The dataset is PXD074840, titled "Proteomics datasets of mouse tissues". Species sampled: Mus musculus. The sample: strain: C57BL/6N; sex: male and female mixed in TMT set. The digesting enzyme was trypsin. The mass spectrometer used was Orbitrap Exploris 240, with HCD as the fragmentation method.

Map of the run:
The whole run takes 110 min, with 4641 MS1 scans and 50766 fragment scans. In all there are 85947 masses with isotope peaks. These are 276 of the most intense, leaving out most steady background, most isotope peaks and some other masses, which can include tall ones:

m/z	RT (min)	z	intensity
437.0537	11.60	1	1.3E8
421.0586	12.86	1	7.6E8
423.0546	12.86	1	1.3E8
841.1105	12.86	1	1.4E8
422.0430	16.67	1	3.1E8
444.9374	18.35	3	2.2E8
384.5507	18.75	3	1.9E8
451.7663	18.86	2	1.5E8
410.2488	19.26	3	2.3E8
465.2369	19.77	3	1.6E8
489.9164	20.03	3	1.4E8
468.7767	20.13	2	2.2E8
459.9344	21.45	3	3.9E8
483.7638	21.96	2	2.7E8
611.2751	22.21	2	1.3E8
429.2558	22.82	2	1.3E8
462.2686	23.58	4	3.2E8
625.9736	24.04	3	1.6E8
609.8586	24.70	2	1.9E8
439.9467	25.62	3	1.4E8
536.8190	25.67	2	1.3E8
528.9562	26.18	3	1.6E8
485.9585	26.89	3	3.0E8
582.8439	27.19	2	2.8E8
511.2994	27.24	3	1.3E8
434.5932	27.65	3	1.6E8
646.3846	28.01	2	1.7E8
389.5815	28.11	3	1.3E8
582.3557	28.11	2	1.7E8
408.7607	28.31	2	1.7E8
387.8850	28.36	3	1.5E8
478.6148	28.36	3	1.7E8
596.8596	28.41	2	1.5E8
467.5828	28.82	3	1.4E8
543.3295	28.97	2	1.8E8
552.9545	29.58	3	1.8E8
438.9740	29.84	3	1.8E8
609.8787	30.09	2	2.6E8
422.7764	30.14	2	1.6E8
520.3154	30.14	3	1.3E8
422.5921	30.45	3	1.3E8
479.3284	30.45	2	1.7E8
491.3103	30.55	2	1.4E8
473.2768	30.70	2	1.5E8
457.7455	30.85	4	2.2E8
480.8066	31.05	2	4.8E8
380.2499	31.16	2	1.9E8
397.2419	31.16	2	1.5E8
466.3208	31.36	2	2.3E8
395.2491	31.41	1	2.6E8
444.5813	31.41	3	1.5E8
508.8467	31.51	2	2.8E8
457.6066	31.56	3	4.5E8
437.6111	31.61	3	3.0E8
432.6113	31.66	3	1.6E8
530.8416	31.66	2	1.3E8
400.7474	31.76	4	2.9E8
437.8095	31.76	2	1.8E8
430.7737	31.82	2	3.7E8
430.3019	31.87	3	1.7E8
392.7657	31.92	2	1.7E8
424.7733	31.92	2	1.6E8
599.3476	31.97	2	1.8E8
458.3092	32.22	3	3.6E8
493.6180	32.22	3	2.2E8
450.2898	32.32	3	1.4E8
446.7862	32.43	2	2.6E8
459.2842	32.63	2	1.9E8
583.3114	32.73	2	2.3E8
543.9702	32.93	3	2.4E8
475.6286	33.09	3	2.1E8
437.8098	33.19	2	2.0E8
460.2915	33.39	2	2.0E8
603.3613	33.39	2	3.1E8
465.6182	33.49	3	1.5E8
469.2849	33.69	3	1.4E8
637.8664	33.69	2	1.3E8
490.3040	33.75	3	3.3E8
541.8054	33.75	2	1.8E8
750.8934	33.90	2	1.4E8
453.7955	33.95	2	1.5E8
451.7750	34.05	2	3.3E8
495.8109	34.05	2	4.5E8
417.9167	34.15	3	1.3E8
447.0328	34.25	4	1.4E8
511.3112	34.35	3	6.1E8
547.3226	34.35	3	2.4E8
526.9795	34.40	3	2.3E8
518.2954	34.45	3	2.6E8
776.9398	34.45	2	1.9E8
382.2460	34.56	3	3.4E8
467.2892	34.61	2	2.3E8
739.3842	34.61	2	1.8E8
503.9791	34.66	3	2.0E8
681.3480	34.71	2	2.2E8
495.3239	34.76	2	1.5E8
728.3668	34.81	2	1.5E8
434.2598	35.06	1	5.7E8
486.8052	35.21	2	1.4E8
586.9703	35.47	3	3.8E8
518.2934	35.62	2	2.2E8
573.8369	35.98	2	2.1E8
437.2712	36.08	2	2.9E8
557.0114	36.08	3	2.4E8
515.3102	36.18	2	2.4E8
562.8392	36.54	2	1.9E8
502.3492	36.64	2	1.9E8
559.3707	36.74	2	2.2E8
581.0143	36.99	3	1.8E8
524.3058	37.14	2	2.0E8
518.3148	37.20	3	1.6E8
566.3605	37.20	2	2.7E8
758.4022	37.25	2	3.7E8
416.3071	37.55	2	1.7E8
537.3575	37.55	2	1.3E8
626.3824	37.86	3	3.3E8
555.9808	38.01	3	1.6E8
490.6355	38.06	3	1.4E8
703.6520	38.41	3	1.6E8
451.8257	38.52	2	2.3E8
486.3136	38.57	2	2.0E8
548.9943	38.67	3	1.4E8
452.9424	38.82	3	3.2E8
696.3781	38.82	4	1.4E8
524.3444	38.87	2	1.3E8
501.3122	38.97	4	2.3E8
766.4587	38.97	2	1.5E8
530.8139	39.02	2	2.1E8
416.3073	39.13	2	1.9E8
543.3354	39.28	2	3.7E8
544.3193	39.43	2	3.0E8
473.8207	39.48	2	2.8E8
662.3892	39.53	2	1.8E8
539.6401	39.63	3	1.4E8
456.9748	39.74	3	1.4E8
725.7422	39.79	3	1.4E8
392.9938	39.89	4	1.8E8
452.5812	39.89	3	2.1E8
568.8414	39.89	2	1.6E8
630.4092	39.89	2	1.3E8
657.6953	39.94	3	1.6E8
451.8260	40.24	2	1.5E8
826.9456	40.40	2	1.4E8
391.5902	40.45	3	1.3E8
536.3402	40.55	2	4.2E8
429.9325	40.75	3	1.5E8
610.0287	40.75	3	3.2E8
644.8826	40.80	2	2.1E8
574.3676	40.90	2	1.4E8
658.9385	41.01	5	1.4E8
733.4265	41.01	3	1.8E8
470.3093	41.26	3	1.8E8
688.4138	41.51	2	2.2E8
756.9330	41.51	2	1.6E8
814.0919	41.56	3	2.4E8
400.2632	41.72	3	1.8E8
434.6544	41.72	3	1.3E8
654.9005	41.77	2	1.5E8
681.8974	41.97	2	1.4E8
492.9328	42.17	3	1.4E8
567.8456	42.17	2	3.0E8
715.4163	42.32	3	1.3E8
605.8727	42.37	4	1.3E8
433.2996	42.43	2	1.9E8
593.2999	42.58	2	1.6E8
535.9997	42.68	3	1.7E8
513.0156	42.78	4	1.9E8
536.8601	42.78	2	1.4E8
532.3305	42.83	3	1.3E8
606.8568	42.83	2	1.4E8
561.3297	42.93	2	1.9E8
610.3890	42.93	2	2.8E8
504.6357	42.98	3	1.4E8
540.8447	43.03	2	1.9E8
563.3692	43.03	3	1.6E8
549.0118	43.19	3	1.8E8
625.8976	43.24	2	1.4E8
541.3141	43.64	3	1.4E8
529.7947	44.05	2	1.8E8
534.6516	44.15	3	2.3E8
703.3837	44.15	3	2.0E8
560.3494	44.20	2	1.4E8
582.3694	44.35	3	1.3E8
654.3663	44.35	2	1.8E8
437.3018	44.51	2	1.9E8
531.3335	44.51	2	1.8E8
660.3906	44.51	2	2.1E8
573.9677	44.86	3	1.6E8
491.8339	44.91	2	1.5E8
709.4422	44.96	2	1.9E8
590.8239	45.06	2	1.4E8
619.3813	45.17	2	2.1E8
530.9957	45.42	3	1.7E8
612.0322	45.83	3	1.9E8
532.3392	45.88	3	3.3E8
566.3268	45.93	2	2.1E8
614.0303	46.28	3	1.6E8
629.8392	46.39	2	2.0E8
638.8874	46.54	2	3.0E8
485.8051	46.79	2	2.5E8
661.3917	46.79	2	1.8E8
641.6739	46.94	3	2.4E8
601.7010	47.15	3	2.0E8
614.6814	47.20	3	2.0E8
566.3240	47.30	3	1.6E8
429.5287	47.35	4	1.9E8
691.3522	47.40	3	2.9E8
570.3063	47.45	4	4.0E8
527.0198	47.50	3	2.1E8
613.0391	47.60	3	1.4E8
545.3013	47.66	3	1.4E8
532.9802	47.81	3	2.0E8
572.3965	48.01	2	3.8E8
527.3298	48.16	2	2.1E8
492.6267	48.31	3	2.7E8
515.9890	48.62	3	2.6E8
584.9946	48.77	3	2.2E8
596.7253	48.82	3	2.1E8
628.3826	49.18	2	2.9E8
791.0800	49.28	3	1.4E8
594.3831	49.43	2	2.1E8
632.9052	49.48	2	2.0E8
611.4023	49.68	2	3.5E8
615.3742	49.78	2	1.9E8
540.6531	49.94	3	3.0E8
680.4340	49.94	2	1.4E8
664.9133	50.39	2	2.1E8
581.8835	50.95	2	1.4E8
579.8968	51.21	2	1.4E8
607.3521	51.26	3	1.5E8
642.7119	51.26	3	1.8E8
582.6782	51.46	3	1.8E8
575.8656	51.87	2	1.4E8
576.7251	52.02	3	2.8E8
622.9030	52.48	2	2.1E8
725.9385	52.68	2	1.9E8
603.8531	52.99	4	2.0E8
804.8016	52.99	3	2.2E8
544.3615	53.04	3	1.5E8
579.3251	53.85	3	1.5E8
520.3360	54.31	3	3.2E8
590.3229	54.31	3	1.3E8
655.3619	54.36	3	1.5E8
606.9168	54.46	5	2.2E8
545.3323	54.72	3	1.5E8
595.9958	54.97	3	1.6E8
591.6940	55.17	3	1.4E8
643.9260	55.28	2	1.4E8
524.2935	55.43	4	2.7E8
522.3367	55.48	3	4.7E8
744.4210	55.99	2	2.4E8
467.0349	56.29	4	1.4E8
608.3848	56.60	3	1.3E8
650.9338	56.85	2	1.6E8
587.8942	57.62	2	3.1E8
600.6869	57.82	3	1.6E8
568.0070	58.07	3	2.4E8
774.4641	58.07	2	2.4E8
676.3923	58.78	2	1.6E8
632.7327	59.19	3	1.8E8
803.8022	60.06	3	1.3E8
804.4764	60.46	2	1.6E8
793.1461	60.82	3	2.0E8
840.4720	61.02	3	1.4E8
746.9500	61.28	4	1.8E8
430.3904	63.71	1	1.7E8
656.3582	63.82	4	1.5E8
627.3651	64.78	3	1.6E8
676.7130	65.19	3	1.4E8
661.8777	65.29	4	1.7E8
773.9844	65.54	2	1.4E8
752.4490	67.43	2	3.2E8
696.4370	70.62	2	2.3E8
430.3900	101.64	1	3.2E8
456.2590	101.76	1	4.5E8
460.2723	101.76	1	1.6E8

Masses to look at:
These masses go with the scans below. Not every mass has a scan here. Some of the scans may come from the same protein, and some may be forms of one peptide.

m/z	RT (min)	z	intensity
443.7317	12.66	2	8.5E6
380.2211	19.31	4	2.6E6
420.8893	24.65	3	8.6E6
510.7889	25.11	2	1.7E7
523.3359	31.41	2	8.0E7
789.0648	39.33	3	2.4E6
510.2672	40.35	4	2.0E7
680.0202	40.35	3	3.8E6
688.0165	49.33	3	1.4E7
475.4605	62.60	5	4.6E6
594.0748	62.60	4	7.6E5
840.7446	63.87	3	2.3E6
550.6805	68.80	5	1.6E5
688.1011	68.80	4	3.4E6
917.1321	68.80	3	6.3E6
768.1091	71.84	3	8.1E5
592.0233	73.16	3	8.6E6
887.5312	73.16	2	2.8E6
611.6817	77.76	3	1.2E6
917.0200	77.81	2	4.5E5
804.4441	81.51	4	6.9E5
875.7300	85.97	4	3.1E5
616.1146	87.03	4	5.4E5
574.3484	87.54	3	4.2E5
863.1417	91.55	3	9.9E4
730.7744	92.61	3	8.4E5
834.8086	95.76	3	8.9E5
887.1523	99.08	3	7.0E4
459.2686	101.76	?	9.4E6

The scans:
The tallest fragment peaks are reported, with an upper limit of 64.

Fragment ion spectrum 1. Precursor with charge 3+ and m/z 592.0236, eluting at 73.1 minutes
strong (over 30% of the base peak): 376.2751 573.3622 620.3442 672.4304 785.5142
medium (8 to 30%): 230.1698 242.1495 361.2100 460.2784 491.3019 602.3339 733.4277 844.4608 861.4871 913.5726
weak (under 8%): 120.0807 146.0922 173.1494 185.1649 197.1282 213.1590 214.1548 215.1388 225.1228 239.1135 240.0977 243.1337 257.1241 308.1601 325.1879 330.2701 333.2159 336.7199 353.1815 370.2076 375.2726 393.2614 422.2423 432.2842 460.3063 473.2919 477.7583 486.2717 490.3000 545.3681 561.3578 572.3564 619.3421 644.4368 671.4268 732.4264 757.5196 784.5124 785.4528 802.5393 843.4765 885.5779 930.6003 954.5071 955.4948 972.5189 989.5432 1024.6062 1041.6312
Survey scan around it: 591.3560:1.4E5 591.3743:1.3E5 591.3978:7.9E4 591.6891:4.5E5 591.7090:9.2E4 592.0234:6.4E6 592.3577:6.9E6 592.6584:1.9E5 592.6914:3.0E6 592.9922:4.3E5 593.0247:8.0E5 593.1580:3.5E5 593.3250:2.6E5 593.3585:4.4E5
Candidates:
1. (+229.16)-MVLVLQQLEDK(+229.16)	almost certain
Source protein: Glutathione S-transferase theta-2 (Gstt2, Q61133)
Fragment annotation: 185.1649 = internal VL-CO, 213.1590 = internal VL, 214.1548 = internal LQ-CO, 215.1388 = internal LE-CO, 225.1228 = internal LE-H2O, 230.1698 = whole tag, 242.1495 = internal LQ, 243.1337 = internal LE, 257.1241 = internal QQ, 333.2159 = a1, 361.2100 = b1, 370.2076 = internal LQQ, 376.2751 = y1, 422.2423 = y5-H2O++, 432.2842 = a2, 460.2784 = b2, 473.2919 = y2-H2O, 486.2717 = y6-H2O++, 491.3019 = y2, 545.3681 = a3, 573.3622 = b3, 602.3339 = y3-H2O, 620.3442 = y3, 644.4368 = a4, 672.4304 = b4, 733.4277 = y4, 757.5196 = a5, 785.5142 = b5, 843.4765 = y5-H2O, 844.4608 = y5-NH3, 861.4871 = y5, 885.5779 = a6, 913.5726 = b6, 972.5189 = y6-NH3, 989.5432 = y6, 1024.6062 = b7-NH3, 1041.6312 = b7

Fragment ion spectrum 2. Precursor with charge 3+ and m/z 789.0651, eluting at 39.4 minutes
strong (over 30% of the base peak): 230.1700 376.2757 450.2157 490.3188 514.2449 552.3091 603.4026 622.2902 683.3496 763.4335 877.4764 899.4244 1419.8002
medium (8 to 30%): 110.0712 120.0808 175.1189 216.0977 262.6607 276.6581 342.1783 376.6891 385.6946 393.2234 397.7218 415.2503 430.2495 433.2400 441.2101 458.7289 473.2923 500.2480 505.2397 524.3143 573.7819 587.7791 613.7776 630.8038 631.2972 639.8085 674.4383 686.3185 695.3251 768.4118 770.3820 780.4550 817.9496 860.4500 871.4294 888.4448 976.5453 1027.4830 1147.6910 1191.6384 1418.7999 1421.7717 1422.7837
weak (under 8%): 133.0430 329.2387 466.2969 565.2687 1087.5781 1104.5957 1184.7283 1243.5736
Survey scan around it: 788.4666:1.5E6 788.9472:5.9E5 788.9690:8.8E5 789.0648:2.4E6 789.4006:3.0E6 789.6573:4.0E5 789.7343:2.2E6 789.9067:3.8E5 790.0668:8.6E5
Candidates:
1. (+229.16)-GQHMSEQFSQVNC(+57.02)LNK(+229.16)	almost certain
Source protein: Glutathione S-transferase theta-2 (Gstt2, Q61133)
Fragment annotation: 110.0712 = immonium H, 120.0808 = immonium F, 133.0430 = immonium C(cam), 216.0977 = internal SQ, 230.1700 = whole tag, 276.6581 = b3++, 342.1783 = b4++, 376.2757 = y1, 376.6891 = b5-H2O++, 385.6946 = b5++, 415.2503 = b2, 441.2101 = b6-H2O++, 450.2157 = b6++, 473.2923 = y2-NH3, 490.3188 = y2, 505.2397 = b7-H2O++, 514.2449 = b7++, 524.3143 = a3, 552.3091 = b3, 587.7791 = b8++, 603.4026 = y3, 622.2902 = b9-H2O++, 631.2972 = b9++, 683.3496 = b4, 686.3185 = b10-H2O++, 695.3251 = b10++, 763.4335 = y4, 770.3820 = b5, 860.4500 = y5-NH3, 871.4294 = a6, 877.4764 = y5, 899.4244 = b6, 976.5453 = y6, 1027.4830 = b7, 1087.5781 = y7-NH3, 1104.5957 = y7, 1191.6384 = y8, 1243.5736 = b9-H2O

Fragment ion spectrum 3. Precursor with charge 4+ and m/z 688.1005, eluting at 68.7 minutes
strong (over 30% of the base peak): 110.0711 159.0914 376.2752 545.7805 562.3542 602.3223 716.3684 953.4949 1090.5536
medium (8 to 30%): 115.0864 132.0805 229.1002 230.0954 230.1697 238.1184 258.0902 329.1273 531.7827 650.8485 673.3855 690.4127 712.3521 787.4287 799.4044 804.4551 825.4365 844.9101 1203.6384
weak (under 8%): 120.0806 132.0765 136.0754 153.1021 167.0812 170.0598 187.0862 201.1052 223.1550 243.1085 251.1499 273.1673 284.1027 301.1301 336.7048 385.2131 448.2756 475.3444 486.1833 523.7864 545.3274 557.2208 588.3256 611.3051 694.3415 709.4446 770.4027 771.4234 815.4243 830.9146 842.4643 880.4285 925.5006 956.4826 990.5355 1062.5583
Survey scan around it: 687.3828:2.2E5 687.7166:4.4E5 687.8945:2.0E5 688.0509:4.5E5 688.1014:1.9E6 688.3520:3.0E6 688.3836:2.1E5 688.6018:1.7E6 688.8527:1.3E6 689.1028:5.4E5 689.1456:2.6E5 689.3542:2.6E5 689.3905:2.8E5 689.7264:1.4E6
Candidates:
1. (+229.16)-MSYTLQHLPMPC(+57.02)AWNQWK(+229.16)	almost certain
Source protein: Glycine N-acyltransferase (Glyat, Q91XE0)
Fragment annotation: 110.0711 = immonium H, 136.0754 = immonium Y, 159.0914 = immonium W, 201.1052 = internal PM-CO, 223.1550 = internal HL-CO, 229.1002 = internal PM, 230.0954 = internal PC(+57.02)-CO, 230.1697 = whole tag, 243.1085 = internal NQ, 251.1499 = internal HL, 258.0902 = internal PC(+57.02), 273.1673 = y2-NH3++, 301.1301 = internal WN, 329.1273 = internal PC(+57.02)A, 376.2752 = y1, 486.1833 = internal PMPC(+57.02), 545.3274 = y2-NH3, 545.7805 = b7++, 557.2208 = internal PMPC(+57.02)A, 562.3542 = y2, 602.3223 = b8++, 611.3051 = b3, 650.8485 = b9++, 673.3855 = y3-NH3, 690.4127 = y3, 694.3415 = b4-H2O, 712.3521 = b4, 716.3684 = b10++, 787.4287 = y4-NH3, 804.4551 = y4, 825.4365 = b5, 844.9101 = b12++, 880.4285 = b13++, 925.5006 = a6, 953.4949 = b6, 990.5355 = y5, 1062.5583 = a7, 1090.5536 = b7, 1203.6384 = b8

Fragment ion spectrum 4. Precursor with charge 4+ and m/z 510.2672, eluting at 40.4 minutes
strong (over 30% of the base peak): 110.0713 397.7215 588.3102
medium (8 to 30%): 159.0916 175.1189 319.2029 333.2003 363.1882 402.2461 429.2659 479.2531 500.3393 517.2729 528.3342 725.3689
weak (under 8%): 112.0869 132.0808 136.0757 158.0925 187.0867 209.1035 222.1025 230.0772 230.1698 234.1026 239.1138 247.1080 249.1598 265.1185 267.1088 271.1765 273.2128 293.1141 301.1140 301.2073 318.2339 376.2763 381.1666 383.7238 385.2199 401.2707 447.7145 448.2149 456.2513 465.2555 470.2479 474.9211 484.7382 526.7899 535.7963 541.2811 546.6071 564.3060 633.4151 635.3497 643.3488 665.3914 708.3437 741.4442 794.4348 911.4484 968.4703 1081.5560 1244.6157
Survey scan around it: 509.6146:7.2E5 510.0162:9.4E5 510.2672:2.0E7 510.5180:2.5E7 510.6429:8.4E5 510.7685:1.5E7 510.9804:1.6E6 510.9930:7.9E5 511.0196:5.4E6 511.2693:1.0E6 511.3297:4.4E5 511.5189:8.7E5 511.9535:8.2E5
Candidates:
1. (+229.16)-AQVHEYLGWHADNIR	almost certain
Source protein: Glutathione S-transferase theta-2 (Gstt2, Q61133)
Fragment annotation: 110.0713 = immonium H, 112.0869 = immonium R-NH3, 136.0757 = immonium Y, 158.0925 = y1-NH3, 159.0916 = immonium W, 175.1189 = y1, 209.1035 = internal HA, 230.0772 = internal DN, 230.1698 = whole tag, 239.1138 = internal HE-CO, 265.1185 = internal EY-CO, 267.1088 = internal HE, 271.1765 = y2-NH3, 273.2128 = a1, 293.1141 = internal EY, 301.1140 = internal ADN, 301.2073 = b1, 333.2003 = b4++, 363.1882 = y6++, 381.1666 = internal GWH, 385.2199 = y3-NH3, 397.7215 = b5++, 401.2707 = a2, 402.2461 = y3, 429.2659 = b2, 447.7145 = y7-NH3++, 470.2479 = b6-H2O++, 479.2531 = b6++, 484.7382 = y8++, 500.3393 = a3, 517.2729 = y4, 526.7899 = b7-H2O++, 528.3342 = b3, 535.7963 = b7++, 541.2811 = y9++, 564.3060 = b8++, 588.3102 = y5, 665.3914 = b4, 708.3437 = y6-NH3, 725.3689 = y6, 794.4348 = b5, 911.4484 = y7, 968.4703 = y8, 1081.5560 = y9, 1244.6157 = y10

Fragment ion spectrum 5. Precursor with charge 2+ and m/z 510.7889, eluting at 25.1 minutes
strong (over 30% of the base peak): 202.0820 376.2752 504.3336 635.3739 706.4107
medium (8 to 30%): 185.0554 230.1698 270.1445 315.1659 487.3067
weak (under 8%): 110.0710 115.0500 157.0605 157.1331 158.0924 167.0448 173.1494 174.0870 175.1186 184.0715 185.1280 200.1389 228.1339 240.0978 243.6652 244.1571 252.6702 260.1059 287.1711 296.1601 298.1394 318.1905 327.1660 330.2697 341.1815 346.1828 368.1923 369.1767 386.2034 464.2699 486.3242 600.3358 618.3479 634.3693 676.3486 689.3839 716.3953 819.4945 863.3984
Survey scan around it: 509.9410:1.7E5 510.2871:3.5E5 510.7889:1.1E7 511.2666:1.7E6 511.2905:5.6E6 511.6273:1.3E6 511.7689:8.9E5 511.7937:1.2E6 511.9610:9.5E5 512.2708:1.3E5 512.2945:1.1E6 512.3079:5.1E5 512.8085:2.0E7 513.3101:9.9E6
Candidates:
1. SNIAMQK(+229.16)	almost certain
Source protein: Glycine N-acyltransferase (Glyat, Q91XE0)
Fragment annotation: 157.1331 = internal IA-CO, 174.0870 = a2, 184.0715 = b2-H2O, 185.0554 = b2-NH3, 185.1280 = internal IA, 200.1389 = internal NI-CO, 202.0820 = b2, 228.1339 = internal NI, 230.1698 = whole tag, 260.1059 = internal MQ, 287.1711 = a3, 298.1394 = b3-NH3, 315.1659 = b3, 368.1923 = b4-H2O, 369.1767 = b4-NH3, 376.2752 = y1, 386.2034 = b4, 486.3242 = y2-H2O, 487.3067 = y2-NH3, 504.3336 = y2, 618.3479 = y3-NH3, 635.3739 = y3, 689.3839 = y4-NH3, 706.4107 = y4, 819.4945 = y5

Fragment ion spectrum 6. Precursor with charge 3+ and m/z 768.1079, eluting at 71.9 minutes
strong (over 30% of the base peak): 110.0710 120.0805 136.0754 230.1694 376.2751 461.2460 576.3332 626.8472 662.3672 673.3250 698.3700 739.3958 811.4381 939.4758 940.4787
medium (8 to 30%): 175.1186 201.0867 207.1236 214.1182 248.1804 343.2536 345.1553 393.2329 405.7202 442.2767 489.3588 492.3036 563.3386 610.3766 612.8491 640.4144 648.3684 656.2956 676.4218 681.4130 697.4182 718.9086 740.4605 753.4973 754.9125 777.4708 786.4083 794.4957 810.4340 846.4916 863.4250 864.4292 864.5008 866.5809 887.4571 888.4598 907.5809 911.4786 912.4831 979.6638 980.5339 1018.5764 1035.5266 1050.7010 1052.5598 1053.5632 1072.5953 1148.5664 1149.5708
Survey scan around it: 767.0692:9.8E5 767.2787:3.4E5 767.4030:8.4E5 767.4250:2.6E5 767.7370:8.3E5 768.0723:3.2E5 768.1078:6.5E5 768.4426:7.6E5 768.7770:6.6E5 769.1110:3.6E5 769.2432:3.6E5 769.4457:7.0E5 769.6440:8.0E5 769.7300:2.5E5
Candidates:
1. (+229.16)-LFGDK(+229.16)TC(+57.02)DLLASFK(+229.16)	almost certain
Source protein: Serpin B6 (Serpinb6, Q60854)
Fragment annotation: 120.0805 = immonium F, 230.1694 = whole tag, 343.2536 = b1, 376.2751 = y1, 610.3766 = y3, 662.3672 = b4, 681.4130 = y4, 698.3700 = b8++, 754.9125 = b9++, 777.4708 = y5-NH3, 794.4957 = y5, 907.5809 = y6, 980.5339 = y13++
Probably mixed in: (+229.16)-YVALTSPGPHALLLVVPLGR [z=3] - 175.1186 = y1, 442.2767 = y4, 492.3036 = b2, 563.3386 = b3, 640.4144 = y6, 676.4218 = b4, 753.4973 = y7, 864.5008 = b6, 866.5809 = y8, 979.6638 = y9, 1018.5764 = b8, 1050.7010 = y10

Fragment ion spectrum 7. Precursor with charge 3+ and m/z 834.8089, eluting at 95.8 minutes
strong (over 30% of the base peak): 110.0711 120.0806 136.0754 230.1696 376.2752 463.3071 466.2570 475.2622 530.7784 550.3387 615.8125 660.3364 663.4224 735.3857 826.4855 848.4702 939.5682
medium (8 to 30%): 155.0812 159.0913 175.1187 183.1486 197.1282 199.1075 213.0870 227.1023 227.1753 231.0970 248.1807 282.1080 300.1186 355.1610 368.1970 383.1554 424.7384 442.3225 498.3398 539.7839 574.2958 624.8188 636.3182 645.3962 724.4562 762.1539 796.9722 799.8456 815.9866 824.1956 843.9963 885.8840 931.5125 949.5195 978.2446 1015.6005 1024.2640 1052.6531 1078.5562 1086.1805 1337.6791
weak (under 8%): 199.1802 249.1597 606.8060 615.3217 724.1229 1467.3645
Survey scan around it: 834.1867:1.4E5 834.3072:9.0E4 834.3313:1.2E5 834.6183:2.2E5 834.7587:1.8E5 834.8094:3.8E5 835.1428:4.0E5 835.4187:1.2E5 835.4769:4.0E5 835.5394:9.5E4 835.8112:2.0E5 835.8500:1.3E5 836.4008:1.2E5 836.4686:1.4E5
Candidates:
1. (+229.16)-DGSFVLTESTAILIYLSSK(+229.16)	almost certain
Source protein: Glutathione S-transferase theta-2 (Gstt2, Q61133)
Fragment annotation: 120.0806 = immonium F, 136.0754 = immonium Y, 199.1802 = internal IL-CO, 213.0870 = internal TE-H2O, 227.1753 = internal IL, 230.1696 = whole tag, 231.0970 = internal TE, 376.2752 = y1, 463.3071 = y2, 550.3387 = y3, 636.3182 = b4, 663.4224 = y4, 735.3857 = b5, 826.4855 = y5, 848.4702 = b6, 931.5125 = b7-H2O, 939.5682 = y6, 949.5195 = b7, 1052.6531 = y7, 1078.5562 = b8, 1337.6791 = b11

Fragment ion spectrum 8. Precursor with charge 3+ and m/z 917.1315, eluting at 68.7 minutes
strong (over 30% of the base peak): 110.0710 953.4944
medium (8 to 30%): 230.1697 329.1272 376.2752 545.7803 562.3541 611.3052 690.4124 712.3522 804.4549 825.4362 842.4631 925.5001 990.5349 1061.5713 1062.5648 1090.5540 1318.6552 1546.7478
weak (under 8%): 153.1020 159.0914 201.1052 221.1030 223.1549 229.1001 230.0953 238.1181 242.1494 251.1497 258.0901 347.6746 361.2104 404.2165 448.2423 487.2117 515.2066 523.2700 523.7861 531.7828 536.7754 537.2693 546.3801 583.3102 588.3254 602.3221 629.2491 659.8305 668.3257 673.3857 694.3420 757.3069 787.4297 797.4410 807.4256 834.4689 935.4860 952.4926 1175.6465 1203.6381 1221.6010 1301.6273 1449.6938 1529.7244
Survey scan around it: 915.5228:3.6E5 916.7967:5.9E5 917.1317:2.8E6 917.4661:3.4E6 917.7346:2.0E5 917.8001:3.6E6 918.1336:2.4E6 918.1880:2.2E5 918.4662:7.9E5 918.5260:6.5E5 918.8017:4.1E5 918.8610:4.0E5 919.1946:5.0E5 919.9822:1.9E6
The same neutral mass as scan 3, at another charge and at about the same time. Shared peaks include scan 3's b7++, b8, b8++, y1, y2, y3, y4 and y5.
Candidates:
1. (+229.16)-MSYTLQHLPMPC(+57.02)AWNQWK(+229.16)	almost certain
Source protein: Glycine N-acyltransferase (Glyat, Q91XE0)
Fragment annotation: 110.0710 = immonium H, 159.0914 = immonium W, 201.1052 = internal PM-CO, 223.1549 = internal HL-CO, 229.1001 = internal PM, 230.0953 = internal PC(+57.02)-CO, 230.1697 = whole tag, 242.1494 = internal LQ, 251.1497 = internal HL, 258.0901 = internal PC(+57.02), 329.1272 = internal PC(+57.02)A, 361.2104 = b1, 376.2752 = y1, 448.2423 = b2, 515.2066 = internal PC(+57.02)AW, 536.7754 = b7-H2O++, 537.2693 = b7-NH3++, 545.7803 = b7++, 562.3541 = y2, 583.3102 = a3, 602.3221 = b8++, 611.3052 = b3, 629.2491 = internal PC(+57.02)AWN, 659.8305 = y8++, 673.3857 = y3-NH3, 690.4124 = y3, 694.3420 = b4-H2O, 712.3522 = b4, 757.3069 = internal PC(+57.02)AWNQ, 787.4297 = y4-NH3, 797.4410 = a5, 804.4549 = y4, 807.4256 = b5-H2O, 825.4362 = b5, 925.5001 = a6, 935.4860 = b6-H2O, 953.4944 = b6, 990.5349 = y5, 1061.5713 = y6, 1062.5648 = a7, 1090.5540 = b7, 1175.6465 = a8, 1203.6381 = b8, 1221.6010 = y7, 1301.6273 = y8-NH3, 1318.6552 = y8, 1449.6938 = y9, 1529.7244 = y10-NH3, 1546.7478 = y10

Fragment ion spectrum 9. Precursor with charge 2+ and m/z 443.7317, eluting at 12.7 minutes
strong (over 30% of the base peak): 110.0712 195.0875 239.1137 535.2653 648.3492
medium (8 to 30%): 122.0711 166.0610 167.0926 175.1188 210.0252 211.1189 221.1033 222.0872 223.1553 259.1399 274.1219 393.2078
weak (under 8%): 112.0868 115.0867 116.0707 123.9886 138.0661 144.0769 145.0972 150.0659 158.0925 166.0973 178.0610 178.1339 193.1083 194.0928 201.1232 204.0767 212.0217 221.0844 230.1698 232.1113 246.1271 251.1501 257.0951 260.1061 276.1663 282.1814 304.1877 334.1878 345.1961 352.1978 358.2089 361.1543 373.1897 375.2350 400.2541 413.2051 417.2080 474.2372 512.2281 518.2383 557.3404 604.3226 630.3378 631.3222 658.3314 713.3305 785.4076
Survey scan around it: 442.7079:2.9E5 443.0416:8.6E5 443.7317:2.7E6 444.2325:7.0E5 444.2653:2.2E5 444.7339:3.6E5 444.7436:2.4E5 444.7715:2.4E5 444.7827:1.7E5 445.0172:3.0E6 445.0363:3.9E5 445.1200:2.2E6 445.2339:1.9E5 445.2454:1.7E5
Candidates: no peptide assigned

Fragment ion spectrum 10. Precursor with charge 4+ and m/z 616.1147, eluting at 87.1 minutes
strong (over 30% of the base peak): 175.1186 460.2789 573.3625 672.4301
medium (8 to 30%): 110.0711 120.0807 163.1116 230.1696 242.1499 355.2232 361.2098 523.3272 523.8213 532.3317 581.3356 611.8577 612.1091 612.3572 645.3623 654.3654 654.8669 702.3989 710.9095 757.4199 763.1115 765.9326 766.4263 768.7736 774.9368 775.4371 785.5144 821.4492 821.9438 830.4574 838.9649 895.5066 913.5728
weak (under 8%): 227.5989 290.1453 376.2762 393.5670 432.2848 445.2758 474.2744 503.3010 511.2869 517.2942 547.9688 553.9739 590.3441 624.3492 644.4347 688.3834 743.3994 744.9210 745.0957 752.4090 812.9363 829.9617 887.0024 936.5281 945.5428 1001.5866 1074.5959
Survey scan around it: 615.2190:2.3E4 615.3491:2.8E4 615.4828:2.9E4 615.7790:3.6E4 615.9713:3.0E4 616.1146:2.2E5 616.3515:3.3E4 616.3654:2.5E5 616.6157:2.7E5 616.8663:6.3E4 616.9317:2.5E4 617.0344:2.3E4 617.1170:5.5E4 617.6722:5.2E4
Relative to scan 1, this peptide measures about 687.38 Da heavier. Recurring here: that scan's b1, b2, b3, b4, b5 and b6.
Candidates:
1. (+229.16)-MVLVLQQLEDK(+229.16)FLRDR	almost certain
Source protein: Glutathione S-transferase theta-2 (Gstt2, Q61133)
Fragment annotation: 120.0807 = immonium F, 175.1186 = y1, 230.1696 = whole tag, 242.1499 = internal LQ, 290.1453 = y2, 355.2232 = y6+++, 361.2098 = b1, 393.5670 = y7+++, 432.2848 = a2, 460.2789 = b2, 474.2744 = y9+++, 523.3272 = y6-H2O++, 523.8213 = y6-NH3++, 532.3317 = y6++, 573.3625 = b3, 581.3356 = y7-NH3++, 611.8577 = parent-NH3++++, 612.1091 = parent-NH3++++ isotope, 612.3572 = parent-NH3++++ 2nd isotope, 644.4347 = a4, 645.3623 = y8-H2O++, 654.3654 = y8++, 654.8669 = y8++ isotope, 672.4301 = b4, 688.3834 = y5-H2O, 702.3989 = y9-NH3++, 710.9095 = y9++, 763.1115 = b15+++, 765.9326 = y10-H2O++, 766.4263 = y10-NH3++, 774.9368 = y10++, 775.4371 = y10++ isotope, 785.5144 = b5, 829.9617 = y11-H2O++, 830.4574 = y11-NH3++, 838.9649 = y11++, 887.0024 = y12-NH3++, 895.5066 = y12++, 913.5728 = b6, 936.5281 = y13-NH3++, 1001.5866 = y14++

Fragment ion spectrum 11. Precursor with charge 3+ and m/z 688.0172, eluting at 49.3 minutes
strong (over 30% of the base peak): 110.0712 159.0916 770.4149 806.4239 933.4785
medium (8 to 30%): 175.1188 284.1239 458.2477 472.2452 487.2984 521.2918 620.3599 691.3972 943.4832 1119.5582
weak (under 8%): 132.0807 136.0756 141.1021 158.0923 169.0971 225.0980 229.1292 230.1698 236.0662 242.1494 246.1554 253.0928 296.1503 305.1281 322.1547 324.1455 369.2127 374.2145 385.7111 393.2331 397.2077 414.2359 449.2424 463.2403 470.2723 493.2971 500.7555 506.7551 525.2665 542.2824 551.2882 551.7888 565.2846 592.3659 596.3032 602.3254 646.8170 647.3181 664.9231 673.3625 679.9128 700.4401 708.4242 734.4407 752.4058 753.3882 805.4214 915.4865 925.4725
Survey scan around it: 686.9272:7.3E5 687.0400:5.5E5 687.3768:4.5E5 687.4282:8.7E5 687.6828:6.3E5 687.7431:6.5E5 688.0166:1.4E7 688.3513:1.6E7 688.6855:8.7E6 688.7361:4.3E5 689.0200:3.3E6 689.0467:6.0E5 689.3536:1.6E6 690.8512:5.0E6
Candidates:
1. (+229.16)-YQVADHWYPADLQAR	almost certain
Source protein: Glutathione S-transferase theta-2 (Gstt2, Q61133)
Fragment annotation: 110.0712 = immonium H, 136.0756 = immonium Y, 141.1021 = internal PA-CO, 158.0923 = y1-NH3, 159.0916 = immonium W, 169.0971 = internal PA, 175.1188 = y1, 225.0980 = internal DH-CO, 229.1292 = y2-NH3, 230.1698 = whole tag, 242.1494 = internal LQ, 246.1554 = y2, 253.0928 = internal DH, 284.1239 = internal PAD, 296.1503 = internal HW-CO, 324.1455 = internal HW, 374.2145 = y3, 385.7111 = y7++, 393.2331 = b1, 397.2077 = internal PADL, 463.2403 = b6-H2O++, 470.2723 = y4-NH3, 472.2452 = b6++, 487.2984 = y4, 493.2971 = a2, 521.2918 = b2, 525.2665 = internal PADLQ, 565.2846 = b7++, 592.3659 = a3, 596.3032 = internal PADLQA, 602.3254 = y5, 620.3599 = b3, 646.8170 = b8++, 647.3181 = b8++ isotope, 673.3625 = y6, 691.3972 = b4, 752.4058 = y7-H2O, 753.3882 = y7-NH3, 770.4149 = y7, 806.4239 = b5, 915.4865 = a6, 925.4725 = b6-H2O, 933.4785 = y8, 943.4832 = b6, 1119.5582 = y9

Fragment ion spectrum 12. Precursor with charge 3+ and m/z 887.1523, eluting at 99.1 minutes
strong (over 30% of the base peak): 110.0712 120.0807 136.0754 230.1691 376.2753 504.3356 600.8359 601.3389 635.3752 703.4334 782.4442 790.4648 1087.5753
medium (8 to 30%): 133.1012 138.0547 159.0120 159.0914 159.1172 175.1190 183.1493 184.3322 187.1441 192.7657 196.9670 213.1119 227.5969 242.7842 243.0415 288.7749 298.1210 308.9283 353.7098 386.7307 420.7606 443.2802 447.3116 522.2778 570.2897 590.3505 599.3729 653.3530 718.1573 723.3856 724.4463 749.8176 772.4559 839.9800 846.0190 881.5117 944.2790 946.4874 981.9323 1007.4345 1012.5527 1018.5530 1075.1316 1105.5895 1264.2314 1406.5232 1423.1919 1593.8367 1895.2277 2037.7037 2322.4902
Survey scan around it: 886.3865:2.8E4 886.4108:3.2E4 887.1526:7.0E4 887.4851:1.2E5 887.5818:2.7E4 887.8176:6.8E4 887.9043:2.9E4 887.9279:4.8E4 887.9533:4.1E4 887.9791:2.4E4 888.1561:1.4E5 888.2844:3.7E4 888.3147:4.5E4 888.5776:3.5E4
Candidates:
1. (+229.16)-NVFLSPMSISSALAMVFMGAK(+229.16)	almost certain
Source protein: Serpin B6 (Serpinb6, Q60854)
Fragment annotation: 120.0807 = immonium F, 230.1691 = whole tag, 376.2753 = y1, 443.2802 = b2, 447.3116 = y2, 504.3356 = y3, 590.3505 = b3, 635.3752 = y4, 703.4334 = b4, 772.4559 = b5-H2O, 782.4442 = y5, 790.4648 = b5, 881.5117 = y6, 1012.5527 = y7, 1018.5530 = b7, 1087.5753 = b8-H2O, 1105.5895 = b8

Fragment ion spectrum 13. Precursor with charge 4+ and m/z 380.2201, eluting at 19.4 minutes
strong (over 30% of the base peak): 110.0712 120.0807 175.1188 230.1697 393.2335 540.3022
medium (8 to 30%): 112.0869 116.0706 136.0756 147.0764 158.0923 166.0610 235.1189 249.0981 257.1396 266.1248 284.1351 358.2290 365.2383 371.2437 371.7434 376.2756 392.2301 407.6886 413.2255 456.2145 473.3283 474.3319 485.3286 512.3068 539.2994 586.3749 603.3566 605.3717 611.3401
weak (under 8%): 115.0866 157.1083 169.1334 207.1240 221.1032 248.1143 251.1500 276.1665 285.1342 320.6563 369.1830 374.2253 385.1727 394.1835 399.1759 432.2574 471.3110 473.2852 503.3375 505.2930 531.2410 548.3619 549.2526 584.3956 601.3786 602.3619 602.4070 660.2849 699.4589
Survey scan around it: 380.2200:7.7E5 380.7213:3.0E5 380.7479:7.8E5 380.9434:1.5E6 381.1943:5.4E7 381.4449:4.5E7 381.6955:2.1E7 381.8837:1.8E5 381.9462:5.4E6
Candidates:
1. (+229.16)-QFNK(+229.16)EHTR	almost certain
Source protein: Serpin B6 (Serpinb6, Q60854)
Fragment annotation: 110.0712 = immonium H, 112.0869 = immonium R-NH3, 120.0807 = immonium F, 157.1083 = y1-H2O, 158.0923 = y1-NH3, 175.1188 = y1, 230.1697 = whole tag, 276.1665 = y2, 358.2290 = b1, 413.2255 = y3, 505.2930 = b2

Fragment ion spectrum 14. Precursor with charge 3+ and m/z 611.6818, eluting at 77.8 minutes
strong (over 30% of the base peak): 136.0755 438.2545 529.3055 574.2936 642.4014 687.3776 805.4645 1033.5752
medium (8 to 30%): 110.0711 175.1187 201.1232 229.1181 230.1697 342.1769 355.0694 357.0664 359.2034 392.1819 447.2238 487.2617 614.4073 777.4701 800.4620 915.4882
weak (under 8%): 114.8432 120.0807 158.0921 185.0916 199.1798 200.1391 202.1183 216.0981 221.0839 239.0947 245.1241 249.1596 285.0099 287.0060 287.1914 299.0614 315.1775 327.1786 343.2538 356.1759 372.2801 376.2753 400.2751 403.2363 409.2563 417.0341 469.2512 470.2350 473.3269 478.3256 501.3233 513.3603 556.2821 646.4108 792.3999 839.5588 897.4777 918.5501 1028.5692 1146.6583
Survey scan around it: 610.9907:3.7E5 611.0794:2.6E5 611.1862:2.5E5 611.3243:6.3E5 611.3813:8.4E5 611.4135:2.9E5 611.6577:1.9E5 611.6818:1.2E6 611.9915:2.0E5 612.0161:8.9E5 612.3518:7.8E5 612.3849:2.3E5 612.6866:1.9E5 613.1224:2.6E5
Candidates:
1. (+229.16)-GLELYLDLLSQPSR	almost certain
Source protein: Glutathione S-transferase theta-2 (Gstt2, Q61133)
Fragment annotation: 136.0755 = immonium Y, 158.0921 = y1-NH3, 175.1187 = y1, 185.0916 = internal PS, 201.1232 = internal LS, 216.0981 = internal SQ, 229.1181 = internal LD, 230.1697 = whole tag, 245.1241 = y2-NH3, 287.1914 = b1, 342.1769 = y3-NH3, 359.2034 = y3, 372.2801 = a2, 392.1819 = internal YLD, 400.2751 = b2, 469.2512 = y4-H2O, 470.2350 = y4-NH3, 487.2617 = y4, 501.3233 = a3, 556.2821 = y5-H2O, 574.2936 = y5, 614.4073 = a4, 642.4014 = b4, 687.3776 = y6, 777.4701 = a5, 800.4620 = y7, 805.4645 = b5, 897.4777 = y8-H2O, 915.4882 = y8, 918.5501 = b6, 1028.5692 = y9, 1033.5752 = b7, 1146.6583 = b8

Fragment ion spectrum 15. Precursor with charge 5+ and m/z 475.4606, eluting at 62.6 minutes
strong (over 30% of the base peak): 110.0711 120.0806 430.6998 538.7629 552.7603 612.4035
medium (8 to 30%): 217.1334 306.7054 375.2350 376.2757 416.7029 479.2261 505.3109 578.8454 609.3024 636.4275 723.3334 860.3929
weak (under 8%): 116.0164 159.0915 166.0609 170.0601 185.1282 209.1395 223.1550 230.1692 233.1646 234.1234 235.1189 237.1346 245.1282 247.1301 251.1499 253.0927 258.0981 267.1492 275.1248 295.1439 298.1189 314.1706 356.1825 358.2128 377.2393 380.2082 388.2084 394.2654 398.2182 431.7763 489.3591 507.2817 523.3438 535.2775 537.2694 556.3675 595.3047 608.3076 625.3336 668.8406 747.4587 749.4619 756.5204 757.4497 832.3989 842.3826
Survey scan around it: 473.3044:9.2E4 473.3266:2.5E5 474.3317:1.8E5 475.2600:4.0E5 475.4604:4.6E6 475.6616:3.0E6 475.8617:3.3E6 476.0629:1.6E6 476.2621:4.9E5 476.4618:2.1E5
Candidates:
1. (+229.16)-FC(+57.02)ADHPFLFFIHHVK(+229.16)	almost certain
Source protein: Serpin B6 (Serpinb6, Q60854)
Fragment annotation: 110.0711 = immonium H, 120.0806 = immonium F, 209.1395 = internal HV-CO, 217.1334 = internal PF-CO, 223.1550 = internal IH-CO, 230.1692 = whole tag, 235.1189 = internal HP, 237.1346 = internal HV, 245.1282 = internal PF, 247.1301 = internal HH-CO, 251.1499 = internal IH, 253.0927 = internal DH, 267.1492 = internal FF-CO, 275.1248 = internal HH, 295.1439 = internal FF, 306.7054 = y3++, 358.2128 = internal PFL, 375.2350 = y4++, 376.2757 = y1, 377.2393 = b1, 388.2084 = internal IHH, 398.2182 = internal FIH, 430.6998 = b5++, 431.7763 = y5++, 479.2261 = b6++, 505.3109 = y6++, 535.2775 = internal FIHH, 537.2694 = b2, 552.7603 = b7++, 578.8454 = y7++, 608.3076 = b3, 609.3024 = b8++, 612.4035 = y3, 723.3334 = b4, 749.4619 = y4, 757.4497 = y10++, 832.3989 = a5, 842.3826 = b5-H2O, 860.3929 = b5

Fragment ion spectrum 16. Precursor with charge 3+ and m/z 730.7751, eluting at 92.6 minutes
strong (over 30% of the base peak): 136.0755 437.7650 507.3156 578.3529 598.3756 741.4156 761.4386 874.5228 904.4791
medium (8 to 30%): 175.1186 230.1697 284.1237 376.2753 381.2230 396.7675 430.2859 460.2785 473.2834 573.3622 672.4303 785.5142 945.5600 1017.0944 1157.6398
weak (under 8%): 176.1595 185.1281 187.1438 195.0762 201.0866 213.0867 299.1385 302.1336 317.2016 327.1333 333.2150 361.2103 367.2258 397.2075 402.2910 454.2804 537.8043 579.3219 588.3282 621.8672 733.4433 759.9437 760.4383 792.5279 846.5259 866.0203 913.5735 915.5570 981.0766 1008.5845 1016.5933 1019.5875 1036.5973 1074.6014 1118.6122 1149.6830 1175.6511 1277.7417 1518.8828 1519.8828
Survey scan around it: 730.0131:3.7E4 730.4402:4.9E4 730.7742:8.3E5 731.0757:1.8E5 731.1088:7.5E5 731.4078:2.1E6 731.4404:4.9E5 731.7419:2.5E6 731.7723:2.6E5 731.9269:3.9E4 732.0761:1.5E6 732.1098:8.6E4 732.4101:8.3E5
Relative to scan 10, the neutral mass is about 271.13 Da lighter. Shared peaks include scan 10's b1, b2, b3, b4, b5, b6 and y1. Shifted by that mass, divided by the ion's charge: scan 10's y6++ to 396.7675 (y4++ here), y12++ to 759.9437 (y10++ here), y14++ to 866.0203 (y12++ here).
Candidates:
1. (+229.16)-MVLVLQQLEDK(+229.16)FLR	almost certain
Source protein: Glutathione S-transferase theta-2 (Gstt2, Q61133)
Fragment annotation: 175.1186 = y1, 230.1697 = whole tag, 333.2150 = a1, 361.2103 = b1, 396.7675 = y4++, 454.2804 = y5++, 460.2785 = b2, 573.3622 = b3, 672.4303 = b4, 759.9437 = y10++, 785.5142 = b5, 792.5279 = y4, 866.0203 = y12++, 913.5735 = b6, 915.5570 = y13++, 1036.5973 = y6, 1149.6830 = y7, 1277.7417 = y8, 1518.8828 = y10, 1519.8828 = y10 isotope
Probably mixed in: (+229.16)-SIPAYLAETLYYAMK(+229.16) [z=3] - 376.2753 = y1, 430.2859 = b2, 507.3156 = y2, 578.3529 = y3, 598.3756 = b4, 741.4156 = y4, 761.4386 = b5, 874.5228 = b6, 904.4791 = y5, 945.5600 = b7, 1074.6014 = b8, 1118.6122 = y7, 1175.6511 = b9

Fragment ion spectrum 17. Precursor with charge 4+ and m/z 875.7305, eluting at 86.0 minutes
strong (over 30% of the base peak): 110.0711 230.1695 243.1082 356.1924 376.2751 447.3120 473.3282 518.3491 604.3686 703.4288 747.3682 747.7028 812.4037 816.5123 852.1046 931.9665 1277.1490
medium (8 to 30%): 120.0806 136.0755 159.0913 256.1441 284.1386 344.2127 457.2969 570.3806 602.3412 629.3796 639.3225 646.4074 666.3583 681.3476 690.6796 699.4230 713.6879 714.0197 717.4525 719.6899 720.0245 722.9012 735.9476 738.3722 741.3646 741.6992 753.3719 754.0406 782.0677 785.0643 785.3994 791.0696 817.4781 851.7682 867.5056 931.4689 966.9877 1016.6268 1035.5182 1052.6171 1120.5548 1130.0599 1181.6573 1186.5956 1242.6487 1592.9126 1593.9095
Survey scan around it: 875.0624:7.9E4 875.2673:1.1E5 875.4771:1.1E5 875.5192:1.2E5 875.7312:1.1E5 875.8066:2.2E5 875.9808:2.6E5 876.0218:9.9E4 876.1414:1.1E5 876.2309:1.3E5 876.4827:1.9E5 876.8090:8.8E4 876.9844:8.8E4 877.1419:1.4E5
Candidates:
1. (+229.16)-ERVEAFLGAELC(+57.02)QEAHSTILSILGQAAK(+229.16)	almost certain
Source protein: Glutathione S-transferase theta-2 (Gstt2, Q61133)
Fragment annotation: 110.0711 = immonium H, 120.0806 = immonium F, 230.1695 = whole tag, 376.2751 = y1, 447.3120 = y2, 518.3491 = y3, 629.3796 = y4-NH3, 646.4074 = y4, 666.3583 = b10++, 690.6796 = b16+++, 703.4288 = y5, 719.6899 = b17+++, 720.0245 = b17+++ isotope, 722.9012 = b11++, 753.3719 = b18+++, 791.0696 = b19+++, 816.5123 = y6, 931.4689 = b14++, 931.9665 = b14++ isotope, 966.9877 = b15++, 1016.6268 = y8, 1035.5182 = b16++, 1120.5548 = b18-H2O++, 1242.6487 = b20++, 1277.1490 = b21-H2O++

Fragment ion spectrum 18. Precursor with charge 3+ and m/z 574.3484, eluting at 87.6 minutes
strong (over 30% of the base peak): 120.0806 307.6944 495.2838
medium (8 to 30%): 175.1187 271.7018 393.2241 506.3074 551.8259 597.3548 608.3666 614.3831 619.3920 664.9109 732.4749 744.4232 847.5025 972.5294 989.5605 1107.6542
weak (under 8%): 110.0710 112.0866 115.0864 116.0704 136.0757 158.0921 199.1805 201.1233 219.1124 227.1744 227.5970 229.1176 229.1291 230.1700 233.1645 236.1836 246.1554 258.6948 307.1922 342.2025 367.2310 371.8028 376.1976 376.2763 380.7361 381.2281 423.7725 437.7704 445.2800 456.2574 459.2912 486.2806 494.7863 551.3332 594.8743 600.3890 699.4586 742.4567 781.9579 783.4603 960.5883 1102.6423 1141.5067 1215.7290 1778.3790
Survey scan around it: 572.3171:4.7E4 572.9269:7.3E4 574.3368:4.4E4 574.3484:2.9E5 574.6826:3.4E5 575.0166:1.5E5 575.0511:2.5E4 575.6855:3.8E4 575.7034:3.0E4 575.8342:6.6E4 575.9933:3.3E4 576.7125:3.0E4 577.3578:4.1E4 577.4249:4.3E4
Candidates:
1. (+229.16)-RLDFLDILLFAR	almost certain
Source protein: Cytochrome P450 4A12A (Cyp4a12a, Q91WL5) (or a close relative)
Fragment annotation: 112.0866 = immonium R-NH3, 120.0806 = immonium F, 158.0921 = y1-NH3, 175.1187 = y1, 199.1805 = internal IL-CO, 201.1233 = internal LD-CO, 219.1124 = internal FA, 227.1744 = internal IL, 229.1176 = internal LD, 229.1291 = y2-NH3, 230.1700 = whole tag, 246.1554 = y2, 307.6944 = b3++, 342.2025 = internal LDI, 376.1976 = y3-NH3, 381.2281 = b4++, 393.2241 = y3, 437.7704 = b5++, 445.2800 = internal LLFA, 486.2806 = b6-H2O++, 495.2838 = b6++, 506.3074 = y4, 551.8259 = b7++, 597.3548 = b3-NH3, 608.3666 = b8++, 614.3831 = b3, 619.3920 = y5, 664.9109 = b9++, 732.4749 = y6, 744.4232 = b4-NH3, 847.5025 = y7, 960.5883 = y8, 972.5294 = b6-NH3, 989.5605 = b6, 1102.6423 = b7, 1107.6542 = y9, 1215.7290 = b8

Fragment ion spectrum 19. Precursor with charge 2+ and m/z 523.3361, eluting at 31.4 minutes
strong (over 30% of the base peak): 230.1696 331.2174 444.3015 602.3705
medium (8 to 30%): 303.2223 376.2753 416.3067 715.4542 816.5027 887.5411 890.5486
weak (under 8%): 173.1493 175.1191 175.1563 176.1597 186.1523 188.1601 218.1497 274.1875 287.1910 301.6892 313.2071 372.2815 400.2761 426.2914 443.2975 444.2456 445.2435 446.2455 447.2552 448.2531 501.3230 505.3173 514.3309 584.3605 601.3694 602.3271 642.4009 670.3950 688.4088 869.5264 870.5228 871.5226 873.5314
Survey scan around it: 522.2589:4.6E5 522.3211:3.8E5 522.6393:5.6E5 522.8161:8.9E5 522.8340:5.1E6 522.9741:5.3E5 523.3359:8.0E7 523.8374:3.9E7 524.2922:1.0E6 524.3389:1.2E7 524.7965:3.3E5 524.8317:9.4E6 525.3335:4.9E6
Candidates: unidentified

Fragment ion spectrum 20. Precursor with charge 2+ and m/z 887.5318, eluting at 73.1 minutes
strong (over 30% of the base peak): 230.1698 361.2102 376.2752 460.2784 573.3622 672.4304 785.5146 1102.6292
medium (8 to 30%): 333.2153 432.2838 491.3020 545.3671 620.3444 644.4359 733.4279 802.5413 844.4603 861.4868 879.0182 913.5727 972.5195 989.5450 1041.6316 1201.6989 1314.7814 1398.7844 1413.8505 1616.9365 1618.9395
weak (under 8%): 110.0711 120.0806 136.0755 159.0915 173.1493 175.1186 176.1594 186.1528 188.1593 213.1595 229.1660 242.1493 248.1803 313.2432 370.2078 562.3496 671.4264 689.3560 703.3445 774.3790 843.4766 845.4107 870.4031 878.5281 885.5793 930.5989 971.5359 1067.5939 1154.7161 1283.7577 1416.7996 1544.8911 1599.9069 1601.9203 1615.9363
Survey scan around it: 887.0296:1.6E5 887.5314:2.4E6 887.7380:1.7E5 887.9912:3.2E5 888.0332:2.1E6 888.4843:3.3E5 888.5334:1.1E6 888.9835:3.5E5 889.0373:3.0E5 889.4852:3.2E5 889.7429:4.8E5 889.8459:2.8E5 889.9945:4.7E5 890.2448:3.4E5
Same neutral mass as scan 1, at another charge and at about the same time. Shared peaks include that scan's b6, b7, y1, y2, y3, y4, y5 and y6.
Candidates:
1. (+229.16)-MVLVLQQLEDK(+229.16)	almost certain
Source protein: Glutathione S-transferase theta-2 (Gstt2, Q61133)
Fragment annotation: 213.1595 = internal VL, 230.1698 = whole tag, 242.1493 = internal LQ, 333.2153 = a1, 361.2102 = b1, 370.2078 = internal LQQ, 376.2752 = y1, 432.2838 = a2, 460.2784 = b2, 491.3020 = y2, 545.3671 = a3, 573.3622 = b3, 620.3444 = y3, 644.4359 = a4, 672.4304 = b4, 733.4279 = y4, 785.5146 = b5, 843.4766 = y5-H2O, 844.4603 = y5-NH3, 861.4868 = y5, 878.5281 = parent-H2O++, 879.0182 = parent-NH3++, 885.5793 = a6, 913.5727 = b6, 971.5359 = y6-H2O, 972.5195 = y6-NH3, 989.5450 = y6, 1041.6316 = b7, 1102.6292 = y7, 1154.7161 = b8, 1201.6989 = y8, 1283.7577 = b9, 1314.7814 = y9, 1398.7844 = b10, 1413.8505 = y10

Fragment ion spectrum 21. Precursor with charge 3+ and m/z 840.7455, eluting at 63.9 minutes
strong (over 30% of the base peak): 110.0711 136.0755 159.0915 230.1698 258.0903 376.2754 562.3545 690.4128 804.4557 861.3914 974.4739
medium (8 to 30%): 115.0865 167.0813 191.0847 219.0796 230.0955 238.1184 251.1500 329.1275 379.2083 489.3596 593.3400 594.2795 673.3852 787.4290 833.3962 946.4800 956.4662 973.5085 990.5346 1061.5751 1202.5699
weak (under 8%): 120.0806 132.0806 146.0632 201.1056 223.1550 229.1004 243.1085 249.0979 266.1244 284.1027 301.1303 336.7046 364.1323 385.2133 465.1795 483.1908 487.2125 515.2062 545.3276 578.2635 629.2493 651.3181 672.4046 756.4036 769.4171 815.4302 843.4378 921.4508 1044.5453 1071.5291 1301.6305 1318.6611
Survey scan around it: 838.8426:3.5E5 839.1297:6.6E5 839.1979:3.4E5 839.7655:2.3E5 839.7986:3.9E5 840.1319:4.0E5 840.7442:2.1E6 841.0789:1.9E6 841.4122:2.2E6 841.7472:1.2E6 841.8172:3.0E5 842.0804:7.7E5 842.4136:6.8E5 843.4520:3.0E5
Relative to scan 8, this peptide measures about 229.16 Da lighter. Recurring here: scan 8's y1, y2, y3, y4, y5, y6 and y8. Shifted by that mass: that scan's b2 to 219.0796, b4 to 483.1908, b7 to 861.3914, b8 to 974.4739.
Candidates:
1. MSYTLQHLPMPC(+57.02)AWNQWK(+229.16)	almost certain
Source protein: Glycine N-acyltransferase (Glyat, Q91XE0)
Fragment annotation: 110.0711 = immonium H, 136.0755 = immonium Y, 159.0915 = immonium W, 191.0847 = a2, 201.1056 = internal PM-CO, 219.0796 = b2, 223.1550 = internal HL-CO, 229.1004 = internal PM, 230.0955 = internal PC(+57.02)-CO, 230.1698 = whole tag, 243.1085 = internal NQ, 251.1500 = internal HL, 258.0903 = internal PC(+57.02), 266.1244 = internal QH, 301.1303 = internal WN, 329.1275 = internal PC(+57.02)A, 364.1323 = b3-H2O, 376.2754 = y1, 379.2083 = internal LQH, 465.1795 = b4-H2O, 483.1908 = b4, 515.2062 = internal PC(+57.02)AW, 545.3276 = y2-NH3, 562.3545 = y2, 578.2635 = b5-H2O, 629.2493 = internal PC(+57.02)AWN, 651.3181 = y8-NH3++, 672.4046 = y3-H2O, 673.3852 = y3-NH3, 690.4128 = y3, 787.4290 = y4-NH3, 804.4557 = y4, 833.3962 = a7, 861.3914 = b7, 946.4800 = a8, 956.4662 = b8-H2O, 973.5085 = y5-NH3, 974.4739 = b8, 990.5346 = y5, 1044.5453 = y6-NH3, 1061.5751 = y6, 1071.5291 = b9, 1202.5699 = b10, 1301.6305 = y8-NH3, 1318.6611 = y8

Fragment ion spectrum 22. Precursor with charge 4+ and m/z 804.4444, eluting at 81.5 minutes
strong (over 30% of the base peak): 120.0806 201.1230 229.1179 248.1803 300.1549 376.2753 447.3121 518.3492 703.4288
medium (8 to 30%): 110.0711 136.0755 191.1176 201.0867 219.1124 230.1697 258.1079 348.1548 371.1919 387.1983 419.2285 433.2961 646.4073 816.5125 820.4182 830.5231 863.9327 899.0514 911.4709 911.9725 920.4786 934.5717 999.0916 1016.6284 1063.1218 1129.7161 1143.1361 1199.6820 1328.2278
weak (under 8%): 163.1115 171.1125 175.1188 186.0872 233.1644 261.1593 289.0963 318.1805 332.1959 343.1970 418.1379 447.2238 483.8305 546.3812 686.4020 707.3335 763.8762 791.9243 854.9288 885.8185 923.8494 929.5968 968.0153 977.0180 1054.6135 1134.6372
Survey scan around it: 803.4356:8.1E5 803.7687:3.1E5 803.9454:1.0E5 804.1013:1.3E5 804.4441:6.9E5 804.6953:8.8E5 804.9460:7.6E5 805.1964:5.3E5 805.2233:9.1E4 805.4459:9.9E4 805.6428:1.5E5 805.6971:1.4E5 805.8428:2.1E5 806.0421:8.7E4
Compared with scan 17, this peptide measures about 285.14 Da lighter. Recurring here: scan 17's y1, y2, y3, y4, y5, y6 and y8.
Candidates:
1. (+229.16)-VEAFLGAELC(+57.02)QEAHSTILSILGQAAK(+229.16)	highly likely
Source protein: Glutathione S-transferase theta-2 (Gstt2, Q61133)
Fragment annotation: 110.0711 = immonium H, 120.0806 = immonium F, 230.1697 = whole tag, 258.1079 = internal GAE, 318.1805 = internal FLG, 332.1959 = internal AFL, 348.1548 = internal EAF, 371.1919 = internal LGAE, 376.2753 = y1, 418.1379 = internal C(+57.02)QE, 447.3121 = y2, 518.3492 = y3, 646.4073 = y4, 686.4020 = y5-NH3, 703.4288 = y5, 816.5125 = y6, 929.5968 = y7, 1016.6284 = y8, 1129.7161 = y9

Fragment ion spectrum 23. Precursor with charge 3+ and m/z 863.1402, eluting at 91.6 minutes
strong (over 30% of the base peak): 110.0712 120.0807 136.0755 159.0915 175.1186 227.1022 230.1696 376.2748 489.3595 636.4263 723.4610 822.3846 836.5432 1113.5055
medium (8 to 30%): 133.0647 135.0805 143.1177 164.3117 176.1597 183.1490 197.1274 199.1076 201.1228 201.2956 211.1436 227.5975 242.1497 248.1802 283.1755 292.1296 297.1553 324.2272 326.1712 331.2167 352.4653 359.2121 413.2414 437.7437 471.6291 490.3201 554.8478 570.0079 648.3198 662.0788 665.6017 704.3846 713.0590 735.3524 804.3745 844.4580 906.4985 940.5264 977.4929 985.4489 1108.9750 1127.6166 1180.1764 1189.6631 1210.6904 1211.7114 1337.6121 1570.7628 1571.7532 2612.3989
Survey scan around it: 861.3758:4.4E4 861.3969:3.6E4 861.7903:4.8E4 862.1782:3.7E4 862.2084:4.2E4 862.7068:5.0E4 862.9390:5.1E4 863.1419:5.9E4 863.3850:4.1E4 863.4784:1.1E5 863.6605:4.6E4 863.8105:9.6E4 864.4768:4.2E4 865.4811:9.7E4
Candidates:
1. (+229.16)-TMADSSYQPEVISILSFLK(+229.16)	almost certain
Source protein: Fermitin family homolog 1 (Fermt1, P59113)
Fragment annotation: 120.0807 = immonium F, 136.0755 = immonium Y, 230.1696 = whole tag, 326.1712 = internal PEV, 331.2167 = b1, 376.2748 = y1, 489.3595 = y2, 636.4263 = y3, 648.3198 = b4, 723.4610 = y4, 735.3524 = b5, 804.3745 = b6-H2O, 822.3846 = b6, 836.5432 = y5, 985.4489 = b7, 1113.5055 = b8

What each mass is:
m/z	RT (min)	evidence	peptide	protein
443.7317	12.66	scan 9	unlabelled	-
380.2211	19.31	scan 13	(+229.16)-QFNK(+229.16)EHTR	Serpinb6
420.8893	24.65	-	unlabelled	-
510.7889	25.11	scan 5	SNIAMQK(+229.16)	Glyat
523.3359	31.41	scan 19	unlabelled	-
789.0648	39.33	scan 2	(+229.16)-GQHMSEQFSQVNC(+57.02)LNK(+229.16)	Gstt2
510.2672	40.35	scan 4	(+229.16)-AQVHEYLGWHADNIR	Gstt2
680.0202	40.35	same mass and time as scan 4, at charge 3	(+229.16)-AQVHEYLGWHADNIR	Gstt2
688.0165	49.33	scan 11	(+229.16)-YQVADHWYPADLQAR	Gstt2
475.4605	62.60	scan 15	(+229.16)-FC(+57.02)ADHPFLFFIHHVK(+229.16)	Serpinb6
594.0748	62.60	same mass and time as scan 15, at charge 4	(+229.16)-FC(+57.02)ADHPFLFFIHHVK(+229.16)	Serpinb6
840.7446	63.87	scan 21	MSYTLQHLPMPC(+57.02)AWNQWK(+229.16)	Glyat
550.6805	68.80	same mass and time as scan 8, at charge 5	(+229.16)-MSYTLQHLPMPC(+57.02)AWNQWK(+229.16)	Glyat
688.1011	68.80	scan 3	(+229.16)-MSYTLQHLPMPC(+57.02)AWNQWK(+229.16)	Glyat
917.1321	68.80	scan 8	(+229.16)-MSYTLQHLPMPC(+57.02)AWNQWK(+229.16)	Glyat
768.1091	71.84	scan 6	(+229.16)-LFGDK(+229.16)TC(+57.02)DLLASFK(+229.16)	Serpinb6
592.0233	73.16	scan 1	(+229.16)-MVLVLQQLEDK(+229.16)	Gstt2
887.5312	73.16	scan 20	(+229.16)-MVLVLQQLEDK(+229.16)	Gstt2
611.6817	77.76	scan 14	(+229.16)-GLELYLDLLSQPSR	Gstt2
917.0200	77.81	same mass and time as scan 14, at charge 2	(+229.16)-GLELYLDLLSQPSR	Gstt2
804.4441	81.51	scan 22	(+229.16)-VEAFLGAELC(+57.02)QEAHSTILSILGQAAK(+229.16)	Gstt2
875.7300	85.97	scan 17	(+229.16)-ERVEAFLGAELC(+57.02)QEAHSTILSILGQAAK(+229.16)	Gstt2
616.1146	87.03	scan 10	(+229.16)-MVLVLQQLEDK(+229.16)FLRDR	Gstt2
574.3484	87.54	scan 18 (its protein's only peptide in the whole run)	(+229.16)-RLDFLDILLFAR	Cyp4a12a (or a close relative) (rests on one peptide)
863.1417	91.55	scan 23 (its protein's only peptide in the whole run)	(+229.16)-TMADSSYQPEVISILSFLK(+229.16)	Fermt1 (rests on one peptide)
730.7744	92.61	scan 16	(+229.16)-MVLVLQQLEDK(+229.16)FLR	Gstt2
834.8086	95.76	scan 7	(+229.16)-DGSFVLTESTAILIYLSSK(+229.16)	Gstt2
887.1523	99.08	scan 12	(+229.16)-NVFLSPMSISSALAMVFMGAK(+229.16)	Serpinb6
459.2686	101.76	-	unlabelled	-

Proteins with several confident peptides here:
- Scans 1, 2, 4, 7, 10, 11, 14, 16, 17, 20 and 22: 10 peptides of Glutathione S-transferase theta-2 (Gstt2, Q61133). These scans cover residues 2-15, 38-53, 59-107, 139-154 and 195-222 of its 244 residues.
- Scans 3, 5, 8 and 21: 2 peptides of Glycine N-acyltransferase (Glyat, Q91XE0). These scans cover residues 268-292 of its 296 residues.
- Scans 6, 12, 13 and 15: 4 peptides of Serpin B6 (Serpinb6, Q60854). These scans cover residues 26-46, 96-109, 178-185 and 351-365 of its 378 residues.